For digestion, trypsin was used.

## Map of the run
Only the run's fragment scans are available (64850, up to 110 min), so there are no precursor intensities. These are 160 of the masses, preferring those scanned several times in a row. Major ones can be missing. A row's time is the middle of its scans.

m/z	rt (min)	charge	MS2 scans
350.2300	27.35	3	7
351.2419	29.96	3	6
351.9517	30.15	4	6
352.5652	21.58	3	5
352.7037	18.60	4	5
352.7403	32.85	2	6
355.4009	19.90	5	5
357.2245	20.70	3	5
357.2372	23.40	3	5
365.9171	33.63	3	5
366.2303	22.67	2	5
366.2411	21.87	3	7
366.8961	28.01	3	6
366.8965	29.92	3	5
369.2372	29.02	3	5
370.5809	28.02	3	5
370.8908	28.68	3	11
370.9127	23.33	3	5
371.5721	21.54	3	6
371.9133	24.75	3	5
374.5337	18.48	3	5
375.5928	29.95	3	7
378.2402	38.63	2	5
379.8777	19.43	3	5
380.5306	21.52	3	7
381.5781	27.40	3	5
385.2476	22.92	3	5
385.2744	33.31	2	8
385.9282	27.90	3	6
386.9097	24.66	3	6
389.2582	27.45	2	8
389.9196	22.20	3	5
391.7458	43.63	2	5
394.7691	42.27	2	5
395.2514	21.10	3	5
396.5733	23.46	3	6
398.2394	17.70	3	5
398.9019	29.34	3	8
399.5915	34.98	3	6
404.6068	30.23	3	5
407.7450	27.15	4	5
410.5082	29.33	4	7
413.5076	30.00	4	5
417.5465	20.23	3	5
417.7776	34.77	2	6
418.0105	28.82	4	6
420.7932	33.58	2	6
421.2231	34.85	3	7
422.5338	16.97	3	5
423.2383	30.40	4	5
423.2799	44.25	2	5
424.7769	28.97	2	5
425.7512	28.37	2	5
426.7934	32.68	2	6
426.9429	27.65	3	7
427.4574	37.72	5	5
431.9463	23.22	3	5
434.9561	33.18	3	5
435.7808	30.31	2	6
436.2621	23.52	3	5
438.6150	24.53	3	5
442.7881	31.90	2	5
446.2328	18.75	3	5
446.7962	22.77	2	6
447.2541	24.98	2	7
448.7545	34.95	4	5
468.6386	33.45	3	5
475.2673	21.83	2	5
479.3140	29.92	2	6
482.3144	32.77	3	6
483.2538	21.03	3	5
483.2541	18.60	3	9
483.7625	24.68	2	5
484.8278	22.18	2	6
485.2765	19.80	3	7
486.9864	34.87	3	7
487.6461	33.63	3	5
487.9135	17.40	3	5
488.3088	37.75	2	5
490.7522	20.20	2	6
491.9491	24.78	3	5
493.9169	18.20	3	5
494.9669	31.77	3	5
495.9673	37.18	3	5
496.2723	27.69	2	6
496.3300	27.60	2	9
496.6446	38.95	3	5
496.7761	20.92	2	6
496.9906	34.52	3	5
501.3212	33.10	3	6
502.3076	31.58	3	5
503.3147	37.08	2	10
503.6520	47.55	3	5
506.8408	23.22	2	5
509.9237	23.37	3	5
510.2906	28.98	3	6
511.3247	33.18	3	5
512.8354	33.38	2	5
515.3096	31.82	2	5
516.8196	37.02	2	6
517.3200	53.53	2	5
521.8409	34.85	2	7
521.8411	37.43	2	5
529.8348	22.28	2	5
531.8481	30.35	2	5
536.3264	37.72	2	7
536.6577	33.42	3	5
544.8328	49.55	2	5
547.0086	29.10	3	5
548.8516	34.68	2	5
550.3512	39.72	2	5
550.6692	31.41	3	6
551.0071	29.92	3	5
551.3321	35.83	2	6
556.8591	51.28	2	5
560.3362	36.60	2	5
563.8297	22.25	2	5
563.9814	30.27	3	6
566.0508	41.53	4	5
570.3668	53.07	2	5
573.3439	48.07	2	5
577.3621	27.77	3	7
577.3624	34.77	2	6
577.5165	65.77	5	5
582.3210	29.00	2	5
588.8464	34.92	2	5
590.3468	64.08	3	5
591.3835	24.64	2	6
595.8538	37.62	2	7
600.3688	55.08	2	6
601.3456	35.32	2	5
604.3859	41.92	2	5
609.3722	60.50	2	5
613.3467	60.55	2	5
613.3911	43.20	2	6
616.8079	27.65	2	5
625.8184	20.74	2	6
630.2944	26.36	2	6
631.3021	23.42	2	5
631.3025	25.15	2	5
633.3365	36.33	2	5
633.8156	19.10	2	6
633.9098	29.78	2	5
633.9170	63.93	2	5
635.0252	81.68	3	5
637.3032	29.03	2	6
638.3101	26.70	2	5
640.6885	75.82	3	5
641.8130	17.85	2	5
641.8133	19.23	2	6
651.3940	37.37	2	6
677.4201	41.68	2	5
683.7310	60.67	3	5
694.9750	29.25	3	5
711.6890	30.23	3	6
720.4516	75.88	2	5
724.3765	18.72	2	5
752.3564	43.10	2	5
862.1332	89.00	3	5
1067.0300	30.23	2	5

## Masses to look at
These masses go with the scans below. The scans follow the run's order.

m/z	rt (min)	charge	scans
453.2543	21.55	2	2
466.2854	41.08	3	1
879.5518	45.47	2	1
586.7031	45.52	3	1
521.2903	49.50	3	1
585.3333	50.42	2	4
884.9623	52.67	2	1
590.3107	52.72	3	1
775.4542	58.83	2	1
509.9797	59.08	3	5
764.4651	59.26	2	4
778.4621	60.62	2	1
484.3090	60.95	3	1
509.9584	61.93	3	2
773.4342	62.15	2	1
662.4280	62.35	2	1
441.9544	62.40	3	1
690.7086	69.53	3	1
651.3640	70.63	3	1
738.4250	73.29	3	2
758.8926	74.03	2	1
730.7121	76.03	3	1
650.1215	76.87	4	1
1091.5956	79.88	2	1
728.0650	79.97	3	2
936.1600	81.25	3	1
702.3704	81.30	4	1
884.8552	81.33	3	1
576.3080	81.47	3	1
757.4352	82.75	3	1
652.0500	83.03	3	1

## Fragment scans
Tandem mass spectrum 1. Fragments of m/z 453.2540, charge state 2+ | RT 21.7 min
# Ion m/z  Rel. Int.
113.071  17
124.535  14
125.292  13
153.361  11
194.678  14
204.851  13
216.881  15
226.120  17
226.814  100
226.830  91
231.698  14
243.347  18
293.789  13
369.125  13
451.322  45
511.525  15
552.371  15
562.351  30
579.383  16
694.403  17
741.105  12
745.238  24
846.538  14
Peptide matches: not identified

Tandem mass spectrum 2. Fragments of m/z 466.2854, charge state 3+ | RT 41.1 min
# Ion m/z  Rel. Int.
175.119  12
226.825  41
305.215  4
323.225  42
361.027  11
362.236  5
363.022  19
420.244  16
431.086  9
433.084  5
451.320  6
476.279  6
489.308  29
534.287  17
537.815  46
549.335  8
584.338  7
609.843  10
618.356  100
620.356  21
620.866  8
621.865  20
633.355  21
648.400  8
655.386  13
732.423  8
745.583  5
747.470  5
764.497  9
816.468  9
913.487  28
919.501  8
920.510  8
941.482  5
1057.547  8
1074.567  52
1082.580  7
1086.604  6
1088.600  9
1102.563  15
Peptide matches: unassigned

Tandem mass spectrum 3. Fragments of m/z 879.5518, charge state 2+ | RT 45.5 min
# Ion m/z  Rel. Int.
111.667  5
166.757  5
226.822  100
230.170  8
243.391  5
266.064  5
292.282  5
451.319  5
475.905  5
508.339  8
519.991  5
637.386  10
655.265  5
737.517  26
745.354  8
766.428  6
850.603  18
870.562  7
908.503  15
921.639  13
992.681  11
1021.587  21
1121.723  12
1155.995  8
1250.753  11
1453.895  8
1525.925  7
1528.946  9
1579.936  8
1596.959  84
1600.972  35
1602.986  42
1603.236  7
Peptide matches:
1. [TMTpro]-K[TMTpro]IAAEEGK[TMTpro] [0.99]
What each peak is:
mz,ion
451.319,y1
508.339,y2
637.386,y3
737.517,b1
766.428,y4
850.603,b2
908.503,y6
921.639,b3
992.681,b4
1021.587,y7
1121.723,b5
1250.753,b6

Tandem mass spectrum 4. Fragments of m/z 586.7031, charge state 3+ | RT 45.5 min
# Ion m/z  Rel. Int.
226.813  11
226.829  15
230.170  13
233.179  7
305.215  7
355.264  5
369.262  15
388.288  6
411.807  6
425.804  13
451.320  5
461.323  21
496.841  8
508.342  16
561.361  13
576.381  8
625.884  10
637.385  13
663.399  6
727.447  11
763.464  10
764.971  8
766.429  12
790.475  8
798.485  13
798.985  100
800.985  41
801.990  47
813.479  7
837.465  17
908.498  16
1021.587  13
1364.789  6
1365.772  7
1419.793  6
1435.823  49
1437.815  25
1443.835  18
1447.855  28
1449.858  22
Same neutral mass as scan 3, in a different charge state and at about the same time. Recurring here: that scan's y1, y2, y3, y4, y6 and y7.
Peptide matches:
1. [TMTpro]-K[TMTpro]IAAEEGK[TMTpro] [0.99]
What each peak is:
mz,ion
305.215,intact tag
369.262,b1^2
425.804,b2^2
451.320,y1
461.323,b3^2
496.841,b4^2
508.342,y2
561.361,b5^2
625.884,b6^2
637.385,y3
766.429,y4
837.465,y5
908.498,y6
1021.587,y7

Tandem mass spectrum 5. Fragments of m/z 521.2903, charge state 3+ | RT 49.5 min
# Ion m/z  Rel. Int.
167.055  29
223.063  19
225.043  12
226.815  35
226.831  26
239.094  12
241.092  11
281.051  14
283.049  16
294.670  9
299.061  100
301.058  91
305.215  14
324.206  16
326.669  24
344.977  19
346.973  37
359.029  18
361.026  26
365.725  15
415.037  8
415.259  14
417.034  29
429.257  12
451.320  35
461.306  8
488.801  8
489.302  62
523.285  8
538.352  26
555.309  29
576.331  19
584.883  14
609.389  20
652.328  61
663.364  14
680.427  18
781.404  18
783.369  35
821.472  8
Peptide matches:
1. [TMTpro]-AM[Oxidation]EMVAASK[TMTpro] [0.99]
What each peak is:
mz,ion
305.215,intact tag
451.320,y1
523.285,b2
538.352,y2
609.389,y3
652.328,b3
680.427,y4
783.369,b4

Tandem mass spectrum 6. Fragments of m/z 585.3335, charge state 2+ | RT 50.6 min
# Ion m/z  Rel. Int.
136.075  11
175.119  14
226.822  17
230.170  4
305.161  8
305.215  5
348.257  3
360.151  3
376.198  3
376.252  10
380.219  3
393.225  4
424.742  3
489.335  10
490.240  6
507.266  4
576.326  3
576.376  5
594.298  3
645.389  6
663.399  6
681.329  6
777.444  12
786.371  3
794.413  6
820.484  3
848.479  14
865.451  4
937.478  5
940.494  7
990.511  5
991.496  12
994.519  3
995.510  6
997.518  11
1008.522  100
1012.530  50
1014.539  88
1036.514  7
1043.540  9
Peptide matches:
1. [TMTpro]-ALSSNAFR [0.99]
What each peak is:
mz,ion
175.119,y1
305.161,y2-17
305.215,intact tag
348.257,a1
360.151,internal SSNA
376.198,y3-17
376.252,b1
393.225,y3
489.335,b2
490.240,y4-17
507.266,y4
576.326,prec-18^2
594.298,y5
645.389,b4-18
663.399,b4
681.329,y6
777.444,b5
794.413,y7
820.484,a6
848.479,b6

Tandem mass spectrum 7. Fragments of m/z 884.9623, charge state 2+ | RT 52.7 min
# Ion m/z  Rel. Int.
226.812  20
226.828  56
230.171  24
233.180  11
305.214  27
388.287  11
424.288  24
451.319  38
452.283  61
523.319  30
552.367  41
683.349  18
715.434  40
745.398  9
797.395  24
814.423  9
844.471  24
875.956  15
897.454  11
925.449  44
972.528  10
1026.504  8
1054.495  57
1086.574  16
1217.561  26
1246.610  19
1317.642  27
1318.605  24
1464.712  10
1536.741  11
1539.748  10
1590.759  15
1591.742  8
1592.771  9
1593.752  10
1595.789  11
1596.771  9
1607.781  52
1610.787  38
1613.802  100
Peptide matches:
1. [TMTpro]-FAC[Carbamidomethyl]NQEYTK[TMTpro] [0.99]
What each peak is:
mz,ion
305.214,intact tag
424.288,a1
451.319,y1
452.283,b1
523.319,b2
552.367,y2
683.349,b3
715.434,y3
797.395,b4
844.471,y4
875.956,prec-18^2
897.454,a5
925.449,b5
972.528,y5
1026.504,a6
1054.495,b6
1086.574,y6
1217.561,b7
1246.610,y7
1317.642,y8
1318.605,b8

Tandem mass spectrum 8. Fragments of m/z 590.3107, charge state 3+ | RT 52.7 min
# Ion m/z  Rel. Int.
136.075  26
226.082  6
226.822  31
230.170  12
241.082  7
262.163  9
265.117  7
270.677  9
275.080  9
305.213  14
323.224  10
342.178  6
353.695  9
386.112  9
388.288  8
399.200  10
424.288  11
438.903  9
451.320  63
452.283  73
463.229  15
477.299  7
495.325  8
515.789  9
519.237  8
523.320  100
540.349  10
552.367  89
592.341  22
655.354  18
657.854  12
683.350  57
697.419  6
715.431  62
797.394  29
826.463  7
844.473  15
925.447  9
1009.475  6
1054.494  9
The same neutral mass as scan 7, in a different charge state and at about the same time. Recurring here: scan 7's b3, b4, b5, b6, y1, y2, y3 and y4.
Peptide matches:
1. [TMTpro]-FAC[Carbamidomethyl]NQEYTK[TMTpro] [0.99]
What each peak is:
mz,ion
136.075,Y immonium
265.117,internal YT
275.080,internal C[Carbamidomethyl]N
305.213,intact tag
424.288,a1
451.320,y1
452.283,b1
495.325,a2
523.320,b2
552.367,y2
655.354,a3
683.350,b3
697.419,y3-18
715.431,y3
797.394,b4
826.463,y4-18
844.473,y4
925.447,b5
1054.494,b6

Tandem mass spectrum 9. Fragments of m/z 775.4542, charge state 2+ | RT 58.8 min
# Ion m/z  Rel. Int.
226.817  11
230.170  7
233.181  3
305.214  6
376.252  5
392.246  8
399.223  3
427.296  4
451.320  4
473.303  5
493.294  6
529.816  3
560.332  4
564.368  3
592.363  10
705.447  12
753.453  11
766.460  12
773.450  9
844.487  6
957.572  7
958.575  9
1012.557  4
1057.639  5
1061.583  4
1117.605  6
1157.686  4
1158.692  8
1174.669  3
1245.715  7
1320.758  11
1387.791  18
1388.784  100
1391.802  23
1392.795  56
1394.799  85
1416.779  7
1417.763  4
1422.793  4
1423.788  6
Peptide matches:
1. [TMTpro]-AISTIAESK[TMTpro], carrying a sodium ion in place of a proton (+21.982 Da) at an undetermined site [0.25]
What each peak is:
mz,ion
305.214,intact tag
376.252,b1
451.320,y1
766.460,prec-18^2
1012.557,b7
1061.583,y7
1174.669,y8

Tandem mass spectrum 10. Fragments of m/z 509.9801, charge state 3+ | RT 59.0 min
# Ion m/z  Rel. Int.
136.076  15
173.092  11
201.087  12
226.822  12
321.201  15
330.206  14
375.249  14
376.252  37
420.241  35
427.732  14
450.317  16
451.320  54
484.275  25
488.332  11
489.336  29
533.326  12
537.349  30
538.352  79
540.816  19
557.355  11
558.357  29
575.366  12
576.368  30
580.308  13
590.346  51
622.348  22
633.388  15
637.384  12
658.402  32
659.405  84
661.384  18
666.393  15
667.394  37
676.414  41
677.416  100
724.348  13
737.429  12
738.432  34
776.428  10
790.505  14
Peptide matches:
1. [TMTpro]-AISTIAESK[TMTpro] [0.99]
What each peak is:
mz,ion
173.092,internal AE-28
201.087,internal AE
376.252,b1
451.320,y1
489.336,b2
538.352,y2
558.357,b3-18
576.368,b3
659.405,b4-18
667.394,y3
677.416,b4
738.432,y4
790.505,b5

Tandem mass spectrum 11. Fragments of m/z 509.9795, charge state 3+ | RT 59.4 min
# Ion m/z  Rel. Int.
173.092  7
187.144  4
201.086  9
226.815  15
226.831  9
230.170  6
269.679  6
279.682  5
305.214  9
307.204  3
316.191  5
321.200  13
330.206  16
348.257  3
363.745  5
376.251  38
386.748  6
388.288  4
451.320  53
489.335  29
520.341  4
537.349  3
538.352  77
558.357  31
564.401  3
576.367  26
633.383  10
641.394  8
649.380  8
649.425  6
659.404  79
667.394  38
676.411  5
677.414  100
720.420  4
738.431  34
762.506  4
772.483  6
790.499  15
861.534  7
Same precursor as scan 10 and at about the same time. The peaks in common include that scan's b2, b3, b4, b5, y1, y2, y3 and y4.
Peptide matches:
1. [TMTpro]-AISTIAESK[TMTpro] [0.99]
What each peak is:
mz,ion
173.092,internal AE-28
201.086,internal AE
269.679,y2^2
305.214,intact tag
348.257,a1
376.251,b1
451.320,y1
489.335,b2
520.341,y2-18
538.352,y2
558.357,b3-18
576.367,b3
649.380,y3-18
659.404,b4-18
667.394,y3
677.414,b4
720.420,y4-18
738.431,y4
762.506,a5
772.483,b5-18
790.499,b5
861.534,b6

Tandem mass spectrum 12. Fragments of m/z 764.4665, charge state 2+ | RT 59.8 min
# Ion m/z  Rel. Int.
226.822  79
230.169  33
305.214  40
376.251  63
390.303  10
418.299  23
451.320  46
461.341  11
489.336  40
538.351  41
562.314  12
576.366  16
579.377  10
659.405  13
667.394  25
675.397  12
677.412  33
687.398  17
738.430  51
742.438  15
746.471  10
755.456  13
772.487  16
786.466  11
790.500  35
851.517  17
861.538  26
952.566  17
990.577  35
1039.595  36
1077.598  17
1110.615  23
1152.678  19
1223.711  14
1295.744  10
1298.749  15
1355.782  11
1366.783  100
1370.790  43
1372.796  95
Same neutral mass as scan 10, in a different charge state. The peaks in common include scan 10's b2, b3, b4, b5, y1, y2, y3 and y4.
Peptide matches:
1. [TMTpro]-AISTIAESK[TMTpro] [0.99]
What each peak is:
mz,ion
305.214,intact tag
376.251,b1
451.320,y1
461.341,a2
489.336,b2
538.351,y2
576.366,b3
659.405,b4-18
667.394,y3
677.412,b4
738.430,y4
755.456,prec-18^2
772.487,b5-18
790.500,b5
851.517,y5
861.538,b6
952.566,y6
990.577,b7
1039.595,y7
1152.678,y8

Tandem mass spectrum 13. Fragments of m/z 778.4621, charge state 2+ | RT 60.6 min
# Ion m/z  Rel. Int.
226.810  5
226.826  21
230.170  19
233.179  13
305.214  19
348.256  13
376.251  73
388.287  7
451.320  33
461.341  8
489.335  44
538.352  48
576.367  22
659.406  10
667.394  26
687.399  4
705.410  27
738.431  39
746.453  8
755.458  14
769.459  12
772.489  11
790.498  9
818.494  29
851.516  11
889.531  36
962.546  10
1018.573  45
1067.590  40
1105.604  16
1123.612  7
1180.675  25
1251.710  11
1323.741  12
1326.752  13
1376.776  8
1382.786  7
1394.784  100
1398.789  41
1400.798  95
Against scan 10, the neutral mass is about 27.99 Da heavier. Recurring here: scan 10's b1, b2, b3, y1, y2, y3 and y4. Shifted by that mass: scan 10's b4 to 705.410, b5 to 818.494.
Peptide matches:
1. [TMTpro]-AIST[Formyl]IAESK[TMTpro] [0.90]
What each peak is:
mz,ion
305.214,intact tag
348.256,a1
376.251,b1
451.320,y1
461.341,a2
489.335,b2
538.352,y2
576.367,b3
667.394,y3
687.399,b4-18
705.410,b4
738.431,y4
769.459,prec-18^2
790.498,a5
818.494,b5
851.516,y5
889.531,b6
962.546,y6-18
1018.573,b7
1067.590,y7
1105.604,b8
1180.675,y8

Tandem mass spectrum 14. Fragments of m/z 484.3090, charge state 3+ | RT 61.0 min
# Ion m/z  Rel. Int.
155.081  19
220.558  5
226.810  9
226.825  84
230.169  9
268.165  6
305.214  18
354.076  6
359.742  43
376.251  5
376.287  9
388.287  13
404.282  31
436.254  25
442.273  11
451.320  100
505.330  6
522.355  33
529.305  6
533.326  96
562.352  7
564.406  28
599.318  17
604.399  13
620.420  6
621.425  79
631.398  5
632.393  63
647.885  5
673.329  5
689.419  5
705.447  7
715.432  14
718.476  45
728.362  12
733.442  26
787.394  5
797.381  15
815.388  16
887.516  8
Peptide matches:
1. [TMTpro]-VEVTPGLK[TMTpro] [0.99]
What each peak is:
mz,ion
155.081,internal PG
268.165,internal PGL
305.214,intact tag
359.742,y4^2
376.287,a1
404.282,b1
451.320,y1
505.330,a2
533.326,b2
564.406,y2
604.399,a3
621.425,y3
632.393,b3
705.447,a4
715.432,b4-18
718.476,y4
733.442,b4
887.516,b6

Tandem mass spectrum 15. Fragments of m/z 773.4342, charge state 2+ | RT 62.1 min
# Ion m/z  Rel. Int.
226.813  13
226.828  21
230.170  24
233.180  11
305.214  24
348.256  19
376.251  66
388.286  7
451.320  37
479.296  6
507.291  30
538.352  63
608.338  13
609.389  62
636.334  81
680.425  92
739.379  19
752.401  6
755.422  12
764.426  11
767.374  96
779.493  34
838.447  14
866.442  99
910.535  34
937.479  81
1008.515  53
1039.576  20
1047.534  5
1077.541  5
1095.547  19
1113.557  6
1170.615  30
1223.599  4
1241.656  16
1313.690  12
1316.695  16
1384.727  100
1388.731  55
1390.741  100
Relative to scan 5, this peptide measures about 16.00 Da lighter. The peaks in common include that scan's y1, y2, y3 and y4. Moved by the same mass: scan 5's b2 to 507.291, b3 to 636.334, b4 to 767.374.
Peptide matches:
1. [TMTpro]-AMEMVAASK[TMTpro] [0.99]
What each peak is:
mz,ion
305.214,intact tag
348.256,a1
376.251,b1
451.320,y1
479.296,a2
507.291,b2
538.352,y2
608.338,a3
609.389,y3
636.334,b3
680.425,y4
739.379,a4
764.426,prec-18^2
767.374,b4
779.493,y5
838.447,a5
866.442,b5
910.535,y6
937.479,b6
1008.515,b7
1039.576,y7
1077.541,b8-18
1095.547,b8
1170.615,y8

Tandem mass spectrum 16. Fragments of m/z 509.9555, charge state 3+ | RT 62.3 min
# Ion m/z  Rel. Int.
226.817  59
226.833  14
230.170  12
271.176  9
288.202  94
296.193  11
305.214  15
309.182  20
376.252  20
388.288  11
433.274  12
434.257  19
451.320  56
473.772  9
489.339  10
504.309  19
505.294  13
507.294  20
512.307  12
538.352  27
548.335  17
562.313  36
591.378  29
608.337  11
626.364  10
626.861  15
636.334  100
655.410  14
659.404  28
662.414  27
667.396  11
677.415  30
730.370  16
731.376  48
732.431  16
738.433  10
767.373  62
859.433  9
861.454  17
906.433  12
Peptide matches:
1. [TMTpro]-AMEMVAAS[Dehydrated]K[TMTpro] [0.40]
What each peak is:
mz,ion
296.193,y3^2
305.214,intact tag
376.252,b1
451.320,y1
507.294,b2
591.378,y3
608.337,a3
636.334,b3
662.414,y4
767.373,b4

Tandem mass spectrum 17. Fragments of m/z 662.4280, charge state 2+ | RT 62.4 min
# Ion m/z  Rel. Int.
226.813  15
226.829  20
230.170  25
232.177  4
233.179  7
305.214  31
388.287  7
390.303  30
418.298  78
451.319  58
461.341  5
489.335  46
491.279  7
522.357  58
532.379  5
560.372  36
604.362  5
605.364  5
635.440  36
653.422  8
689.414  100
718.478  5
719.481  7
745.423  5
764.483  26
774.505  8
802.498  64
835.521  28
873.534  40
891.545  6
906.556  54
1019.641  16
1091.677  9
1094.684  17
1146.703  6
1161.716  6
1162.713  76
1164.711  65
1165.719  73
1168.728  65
Peptide matches:
1. [TMTpro]-LAAEIAK[TMTpro] [0.98]
What each peak is:
mz,ion
305.214,intact tag
390.303,a1
418.298,b1
451.319,y1
461.341,a2
489.335,b2
522.357,y2
532.379,a3
560.372,b3
635.440,y3
653.422,prec-18^2
689.414,b4
764.483,y4
774.505,a5
802.498,b5
835.521,y5
873.534,b6
906.556,y6

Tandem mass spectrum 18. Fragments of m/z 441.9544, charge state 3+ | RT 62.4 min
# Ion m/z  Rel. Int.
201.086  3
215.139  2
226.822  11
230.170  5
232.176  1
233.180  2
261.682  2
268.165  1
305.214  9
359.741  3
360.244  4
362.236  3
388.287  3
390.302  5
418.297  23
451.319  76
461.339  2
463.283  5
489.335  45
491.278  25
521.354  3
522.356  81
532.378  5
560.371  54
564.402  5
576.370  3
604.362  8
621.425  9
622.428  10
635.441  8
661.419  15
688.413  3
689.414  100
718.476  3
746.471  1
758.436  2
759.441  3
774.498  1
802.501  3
The same neutral mass as scan 17, in a different charge state and at about the same time. The peaks in common include scan 17's b1, b2, b3, b4, b5, y1, y2 and y3.
Peptide matches:
1. [TMTpro]-LAAEIAK[TMTpro] [0.95]
What each peak is:
mz,ion
201.086,internal AE
261.682,y2^2
305.214,intact tag
390.302,a1
418.297,b1
451.319,y1
461.339,a2
489.335,b2
522.356,y2
532.378,a3
560.371,b3
635.441,y3
661.419,a4
689.414,b4
746.471,y4-18
774.498,a5
802.501,b5

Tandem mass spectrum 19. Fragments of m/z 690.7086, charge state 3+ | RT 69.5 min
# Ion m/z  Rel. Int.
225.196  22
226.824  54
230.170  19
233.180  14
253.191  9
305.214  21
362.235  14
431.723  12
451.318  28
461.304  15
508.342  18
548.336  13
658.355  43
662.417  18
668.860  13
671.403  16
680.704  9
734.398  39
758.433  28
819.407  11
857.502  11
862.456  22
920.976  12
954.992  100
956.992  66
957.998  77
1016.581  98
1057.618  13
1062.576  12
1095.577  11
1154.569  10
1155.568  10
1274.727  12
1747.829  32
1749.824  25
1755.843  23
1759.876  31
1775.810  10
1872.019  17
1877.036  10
Peptide matches: unassigned

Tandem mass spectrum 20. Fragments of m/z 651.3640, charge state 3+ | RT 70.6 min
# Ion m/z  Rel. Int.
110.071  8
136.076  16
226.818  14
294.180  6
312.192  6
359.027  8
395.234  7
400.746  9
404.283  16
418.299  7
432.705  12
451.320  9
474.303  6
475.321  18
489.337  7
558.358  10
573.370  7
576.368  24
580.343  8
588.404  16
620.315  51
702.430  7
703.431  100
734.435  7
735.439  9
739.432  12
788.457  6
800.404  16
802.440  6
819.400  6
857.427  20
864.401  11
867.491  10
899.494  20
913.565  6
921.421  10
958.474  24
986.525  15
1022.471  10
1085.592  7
Peptide matches:
1. [TMTpro]-IASYQVSPNDVVSIR [0.99]
What each peak is:
mz,ion
136.076,Y immonium
418.299,b1
474.303,y4
489.337,b2
558.358,b3-18
573.370,y5
576.368,b3
739.432,b4
802.440,y7
867.491,b5
899.494,y8
986.525,y9
1085.592,y10

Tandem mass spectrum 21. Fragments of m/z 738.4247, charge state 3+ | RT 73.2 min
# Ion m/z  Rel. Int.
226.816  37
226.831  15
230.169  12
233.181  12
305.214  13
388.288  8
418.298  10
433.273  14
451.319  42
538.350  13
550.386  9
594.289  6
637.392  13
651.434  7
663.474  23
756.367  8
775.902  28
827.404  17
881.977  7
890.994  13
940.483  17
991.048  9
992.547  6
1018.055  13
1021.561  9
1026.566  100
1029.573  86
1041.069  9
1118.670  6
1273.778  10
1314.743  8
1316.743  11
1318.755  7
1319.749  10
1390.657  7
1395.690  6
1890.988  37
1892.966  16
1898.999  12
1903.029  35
Peptide matches:
1. [TMTpro]-QC[Carbamidomethyl]YALPERLDLVK[TMTpro] [0.99]
What each peak is:
mz,ion
305.214,intact tag
433.273,b1
451.319,y1
550.386,y2
637.392,y8^2
663.474,y3
756.367,b3
775.902,b10^2
827.404,b4
881.977,b12^2
890.994,y12^2
940.483,b5
1273.778,y8

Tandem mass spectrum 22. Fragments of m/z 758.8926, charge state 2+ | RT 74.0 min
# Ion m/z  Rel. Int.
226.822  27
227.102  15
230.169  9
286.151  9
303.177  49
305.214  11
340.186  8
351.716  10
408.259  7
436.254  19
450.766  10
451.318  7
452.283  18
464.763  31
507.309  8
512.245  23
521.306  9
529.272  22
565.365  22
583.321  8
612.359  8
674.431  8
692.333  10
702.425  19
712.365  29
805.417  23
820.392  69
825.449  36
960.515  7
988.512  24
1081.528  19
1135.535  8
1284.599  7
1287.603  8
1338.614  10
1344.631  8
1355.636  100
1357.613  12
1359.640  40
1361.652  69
Peptide matches:
1. [TMTpro]-MFELYPEQR [0.99]
What each peak is:
mz,ion
286.151,y2-17
303.177,y2
305.214,intact tag
408.259,a1
436.254,b1
512.245,y4-17
529.272,y4
583.321,b2
692.333,y5
712.365,b3
805.417,y6
825.449,b4
960.515,a5
988.512,b5
1081.528,y8

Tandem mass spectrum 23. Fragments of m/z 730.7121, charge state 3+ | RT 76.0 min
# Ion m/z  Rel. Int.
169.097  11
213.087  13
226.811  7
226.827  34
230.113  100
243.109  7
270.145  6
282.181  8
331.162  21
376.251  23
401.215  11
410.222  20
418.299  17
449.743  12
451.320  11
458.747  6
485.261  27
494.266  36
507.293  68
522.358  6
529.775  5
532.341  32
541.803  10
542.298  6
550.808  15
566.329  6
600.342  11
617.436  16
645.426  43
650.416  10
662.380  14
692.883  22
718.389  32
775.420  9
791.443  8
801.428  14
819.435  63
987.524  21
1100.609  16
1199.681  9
Peptide matches:
1. [TMTpro]-AMPNTPALVNAGMTSVTPN [0.99]
What each peak is:
mz,ion
169.097,internal PA
213.087,y2-17
230.113,y2
243.109,internal NAG
270.145,internal TPA
282.181,internal PAL
331.162,y3
376.251,b1
507.293,b2
566.329,internal PALVNA
718.389,b4
791.443,a5
801.428,b5-18
819.435,b5
987.524,b7
1100.609,b8
1199.681,b9

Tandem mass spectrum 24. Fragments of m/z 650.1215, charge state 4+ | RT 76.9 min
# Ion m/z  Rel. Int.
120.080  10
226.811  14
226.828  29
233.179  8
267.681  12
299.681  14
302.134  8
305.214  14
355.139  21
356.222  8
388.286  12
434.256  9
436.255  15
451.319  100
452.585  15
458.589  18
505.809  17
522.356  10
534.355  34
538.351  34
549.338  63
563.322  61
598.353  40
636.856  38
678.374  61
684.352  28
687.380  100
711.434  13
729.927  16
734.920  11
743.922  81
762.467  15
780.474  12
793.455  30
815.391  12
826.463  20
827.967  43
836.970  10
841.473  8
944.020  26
Peptide matches:
1. [TMTpro]-ESGK[TMTpro]DFTLVSVDLM[Oxidation]K[TMTpro] [0.99]
What each peak is:
mz,ion
120.080,F immonium
267.681,y2-64^2
299.681,y2^2
302.134,internal SVD
305.214,intact tag
356.222,y3^2
434.256,b1
451.319,y1
505.809,b4^2
534.355,y2-64
563.322,b5^2
598.353,y2
636.856,b6^2
678.374,b7-18^2
687.380,b7^2
711.434,y3
734.920,b8-18^2
743.922,b8^2
762.467,y4-64
793.455,b9^2
826.463,y4
827.967,b10-18^2
836.970,b10^2
944.020,b12^2

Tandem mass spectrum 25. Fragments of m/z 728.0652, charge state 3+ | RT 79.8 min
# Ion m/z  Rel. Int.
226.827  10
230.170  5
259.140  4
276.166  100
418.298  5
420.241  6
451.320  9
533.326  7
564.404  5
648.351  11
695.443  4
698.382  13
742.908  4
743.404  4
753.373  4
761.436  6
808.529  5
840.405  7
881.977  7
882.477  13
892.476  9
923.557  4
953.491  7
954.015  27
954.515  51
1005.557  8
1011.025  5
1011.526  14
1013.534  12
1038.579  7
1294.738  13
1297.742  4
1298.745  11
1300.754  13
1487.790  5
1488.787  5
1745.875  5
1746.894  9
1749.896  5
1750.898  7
Peptide matches:
1. [TMTpro]-DFGESLLVYRPPIDTR [0.90]
What each peak is:
mz,ion
259.140,y2-17
276.166,y2
420.241,b1
698.382,y6
742.908,b10^2
743.404,b10^2 isotope
753.373,b4
840.405,b5
881.977,y15^2
882.477,y15^2 isotope
953.491,b6
954.015,b14^2
954.515,b14^2 isotope
Looks chimeric with: [TMTpro]-IDDLMLK[TMTpro]/2 at m/z 728.44, with y1 451.320, b2 533.326, y2 564.404, b3 648.351, y3 695.443, b4 761.436, y4 808.529, b5 892.476, y5 923.557, b6 1005.557, y6 1038.579

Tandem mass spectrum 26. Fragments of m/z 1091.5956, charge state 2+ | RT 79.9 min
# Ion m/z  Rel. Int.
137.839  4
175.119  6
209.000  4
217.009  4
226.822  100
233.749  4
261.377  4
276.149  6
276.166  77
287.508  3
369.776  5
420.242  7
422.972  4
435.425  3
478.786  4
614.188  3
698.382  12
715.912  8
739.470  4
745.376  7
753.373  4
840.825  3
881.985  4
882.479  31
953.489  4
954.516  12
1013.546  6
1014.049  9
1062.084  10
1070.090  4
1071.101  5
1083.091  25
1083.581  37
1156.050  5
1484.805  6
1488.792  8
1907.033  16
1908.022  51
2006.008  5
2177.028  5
Same neutral mass as scan 25, in a different charge state and at about the same time. Recurring here: that scan's b1, b4, b6, y2, y6 and y15^2.
Peptide matches:
1. [TMTpro]-DFGESLLVYRPPIDTR [0.90]
What each peak is:
mz,ion
175.119,y1
276.166,y2
420.242,b1
698.382,y6
753.373,b4
881.985,y15^2
953.489,b6
1484.805,b10
1907.033,b14

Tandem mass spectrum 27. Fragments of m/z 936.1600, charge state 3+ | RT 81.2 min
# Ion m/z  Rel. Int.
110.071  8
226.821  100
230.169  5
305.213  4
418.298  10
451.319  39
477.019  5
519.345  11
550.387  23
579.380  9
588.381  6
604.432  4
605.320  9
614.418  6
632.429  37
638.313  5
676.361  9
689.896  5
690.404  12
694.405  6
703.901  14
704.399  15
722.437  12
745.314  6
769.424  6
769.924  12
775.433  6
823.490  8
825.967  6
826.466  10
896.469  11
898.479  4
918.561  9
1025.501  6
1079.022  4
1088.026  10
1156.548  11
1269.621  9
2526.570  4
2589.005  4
Peptide matches:
1. [TMTpro]-LTLPPGATVDHMLMESDDQK[TMTpro] [0.99]
What each peak is:
mz,ion
110.071,H immonium
305.213,intact tag
418.298,b1
451.319,y1
519.345,b2
579.380,y2
604.432,a3
614.418,b3-18
632.429,b3
694.405,y3
703.901,b11^2
704.399,b11^2 isotope
769.424,b12^2
825.967,b13^2
826.466,b13^2 isotope
896.469,y5
1025.501,y6
1079.022,y17-18^2
1088.026,y17^2
1156.548,y7
1269.621,y8

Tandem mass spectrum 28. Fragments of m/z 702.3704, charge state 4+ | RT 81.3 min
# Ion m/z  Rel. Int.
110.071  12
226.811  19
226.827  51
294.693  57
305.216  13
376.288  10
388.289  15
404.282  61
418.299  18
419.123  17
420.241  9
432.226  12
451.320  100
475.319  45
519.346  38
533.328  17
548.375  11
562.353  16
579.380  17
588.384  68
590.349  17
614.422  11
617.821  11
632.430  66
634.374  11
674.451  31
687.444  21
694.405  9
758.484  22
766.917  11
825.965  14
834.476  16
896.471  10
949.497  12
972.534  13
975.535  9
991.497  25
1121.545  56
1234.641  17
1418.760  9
The same neutral mass as scan 27, at another charge and at about the same time. Recurring here: scan 27's b1, b2, b3, b13^2, y1, y2, y3 and y5.
Peptide matches:
1. [TMTpro]-LTLPPGATVDHMLMESDDQK[TMTpro] [0.90]
What each peak is:
mz,ion
110.071,H immonium
305.216,intact tag
418.299,b1
451.320,y1
519.346,b2
562.353,y2-17
579.380,y2
614.422,b3-18
632.430,b3
694.405,y3
825.965,b13^2
896.471,y5
Looks chimeric with: [TMTpro]-DIGIMDGDLLAVHK[TMTpro]/3 at m/z 702.40, with b2 533.328, b3 590.349, y3 687.444, y4 758.484, b5 834.476, b6 949.497, b8 1121.545, b11 1418.760

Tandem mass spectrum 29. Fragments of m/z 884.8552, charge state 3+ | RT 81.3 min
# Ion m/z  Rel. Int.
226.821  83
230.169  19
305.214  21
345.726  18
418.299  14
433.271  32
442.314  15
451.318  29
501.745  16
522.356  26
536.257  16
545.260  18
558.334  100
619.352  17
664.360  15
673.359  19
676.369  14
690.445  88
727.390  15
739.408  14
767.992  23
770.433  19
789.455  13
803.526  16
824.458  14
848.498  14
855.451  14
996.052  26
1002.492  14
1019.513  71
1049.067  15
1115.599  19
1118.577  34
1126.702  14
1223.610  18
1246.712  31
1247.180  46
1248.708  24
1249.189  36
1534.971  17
Peptide matches:
1. [TMTpro]-QWGIDDVPVIVQDK[TMTpro]K[TMTpro] [0.99]
What each peak is:
mz,ion
305.214,intact tag
433.271,b1
442.314,y2^2
451.318,y1
619.352,b2
676.369,b3
767.992,y8^2
789.455,b4
1002.492,b6-17
1019.513,b6
1118.577,b7
1126.702,y4
1534.971,y8

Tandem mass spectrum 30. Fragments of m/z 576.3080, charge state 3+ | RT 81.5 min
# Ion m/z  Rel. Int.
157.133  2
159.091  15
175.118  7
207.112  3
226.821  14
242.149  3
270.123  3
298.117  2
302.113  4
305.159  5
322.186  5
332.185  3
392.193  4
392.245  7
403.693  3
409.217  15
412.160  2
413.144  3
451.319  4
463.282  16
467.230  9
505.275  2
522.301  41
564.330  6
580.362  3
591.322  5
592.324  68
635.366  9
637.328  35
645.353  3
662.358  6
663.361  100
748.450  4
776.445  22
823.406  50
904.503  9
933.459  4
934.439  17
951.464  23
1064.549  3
Peptide matches:
1. [TMTpro]-SAEALQWDLSFR [0.99]
What each peak is:
mz,ion
159.091,W immonium
175.118,y1
242.149,internal LQ
302.113,internal WD
305.159,y2-17
322.186,y2
392.193,y3-17
392.245,b1
403.693,y6-17^2
409.217,y3
463.282,b2
467.230,y7-18^2
505.275,y4-17
522.301,y4
564.330,a3
592.324,b3
635.366,a4
637.328,y5
645.353,b4-18
663.361,b4
748.450,a5
776.445,b5
823.406,y6
904.503,b6
933.459,y7-18
934.439,y7-17
951.464,y7
1064.549,y8

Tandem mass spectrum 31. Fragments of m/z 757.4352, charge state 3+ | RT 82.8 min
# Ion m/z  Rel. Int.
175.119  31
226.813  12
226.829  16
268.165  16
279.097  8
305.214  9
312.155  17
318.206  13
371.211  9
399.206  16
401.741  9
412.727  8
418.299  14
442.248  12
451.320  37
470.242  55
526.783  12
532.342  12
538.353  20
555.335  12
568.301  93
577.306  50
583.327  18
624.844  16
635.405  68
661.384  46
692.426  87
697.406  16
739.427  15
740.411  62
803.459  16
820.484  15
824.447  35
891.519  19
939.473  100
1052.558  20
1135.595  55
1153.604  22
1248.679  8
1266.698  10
Peptide matches:
1. [TMTpro]-INEYDITLLAQGPSK[TMTpro] [0.99]
What each peak is:
mz,ion
279.097,internal YD
305.214,intact tag
318.206,y3^2
401.741,y5-18^2
418.299,b1
451.320,y1
532.342,b2
538.353,y2
635.405,y3
661.384,b3
692.426,y4
803.459,y5-17
820.484,y5
824.447,b4
891.519,y6
939.473,b5
1052.558,b6
1135.595,b7-18
1153.604,b7
1248.679,b8-18
1266.698,b8

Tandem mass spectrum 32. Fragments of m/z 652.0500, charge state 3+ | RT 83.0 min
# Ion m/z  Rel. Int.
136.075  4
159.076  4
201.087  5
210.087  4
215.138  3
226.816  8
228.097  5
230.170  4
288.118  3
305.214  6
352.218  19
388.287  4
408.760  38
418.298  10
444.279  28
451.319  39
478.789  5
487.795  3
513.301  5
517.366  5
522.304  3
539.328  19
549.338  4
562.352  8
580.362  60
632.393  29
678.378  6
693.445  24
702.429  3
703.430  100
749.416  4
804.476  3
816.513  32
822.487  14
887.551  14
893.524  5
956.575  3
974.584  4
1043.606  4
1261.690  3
Peptide matches:
1. [TMTpro]-LVDALASSAEIEK[TMTpro] [0.99]
What each peak is:
mz,ion
159.076,internal AS
201.087,internal AE
288.118,internal SAE
305.214,intact tag
418.298,b1
451.319,y1
517.366,b2
562.352,y2-18
580.362,y2
632.393,b3
693.445,y3
703.430,b4
804.476,y4-18
816.513,b5
822.487,y4
887.551,b6
893.524,y5
956.575,b7-18
974.584,b7
1043.606,b8-18
1261.690,b10

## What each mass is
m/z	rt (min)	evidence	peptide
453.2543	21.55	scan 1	not assigned
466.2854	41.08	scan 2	not assigned
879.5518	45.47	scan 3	[TMTpro]-K[TMTpro]IAAEEGK[TMTpro]
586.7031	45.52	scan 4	[TMTpro]-K[TMTpro]IAAEEGK[TMTpro]
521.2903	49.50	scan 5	[TMTpro]-AM[Oxidation]EMVAASK[TMTpro]
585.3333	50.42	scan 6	[TMTpro]-ALSSNAFR
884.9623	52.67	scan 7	[TMTpro]-FAC[Carbamidomethyl]NQEYTK[TMTpro]
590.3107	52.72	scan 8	[TMTpro]-FAC[Carbamidomethyl]NQEYTK[TMTpro]
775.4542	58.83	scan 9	[TMTpro]-AISTIAESK[TMTpro] + a sodium ion in place of a proton (+21.982 Da) (site open) (only a guess)
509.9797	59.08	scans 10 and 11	[TMTpro]-AISTIAESK[TMTpro]
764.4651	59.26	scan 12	[TMTpro]-AISTIAESK[TMTpro]
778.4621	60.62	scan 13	[TMTpro]-AIST[Formyl]IAESK[TMTpro]
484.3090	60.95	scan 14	[TMTpro]-VEVTPGLK[TMTpro]
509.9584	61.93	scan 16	[TMTpro]-AMEMVAAS[Dehydrated]K[TMTpro] (only a guess)
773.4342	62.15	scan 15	[TMTpro]-AMEMVAASK[TMTpro]
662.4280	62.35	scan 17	[TMTpro]-LAAEIAK[TMTpro]
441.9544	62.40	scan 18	[TMTpro]-LAAEIAK[TMTpro]
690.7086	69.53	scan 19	not assigned
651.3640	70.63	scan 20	[TMTpro]-IASYQVSPNDVVSIR
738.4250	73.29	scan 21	[TMTpro]-QC[Carbamidomethyl]YALPERLDLVK[TMTpro]
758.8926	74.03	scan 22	[TMTpro]-MFELYPEQR
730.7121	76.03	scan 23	[TMTpro]-AMPNTPALVNAGMTSVTPN
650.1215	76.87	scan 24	[TMTpro]-ESGK[TMTpro]DFTLVSVDLM[Oxidation]K[TMTpro]
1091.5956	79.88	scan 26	[TMTpro]-DFGESLLVYRPPIDTR
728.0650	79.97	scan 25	[TMTpro]-DFGESLLVYRPPIDTR
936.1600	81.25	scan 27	[TMTpro]-LTLPPGATVDHMLMESDDQK[TMTpro]
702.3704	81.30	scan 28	[TMTpro]-LTLPPGATVDHMLMESDDQK[TMTpro]
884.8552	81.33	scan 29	[TMTpro]-QWGIDDVPVIVQDK[TMTpro]K[TMTpro]
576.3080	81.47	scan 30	[TMTpro]-SAEALQWDLSFR
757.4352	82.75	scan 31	[TMTpro]-INEYDITLLAQGPSK[TMTpro]
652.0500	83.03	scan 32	[TMTpro]-LVDALASSAEIEK[TMTpro]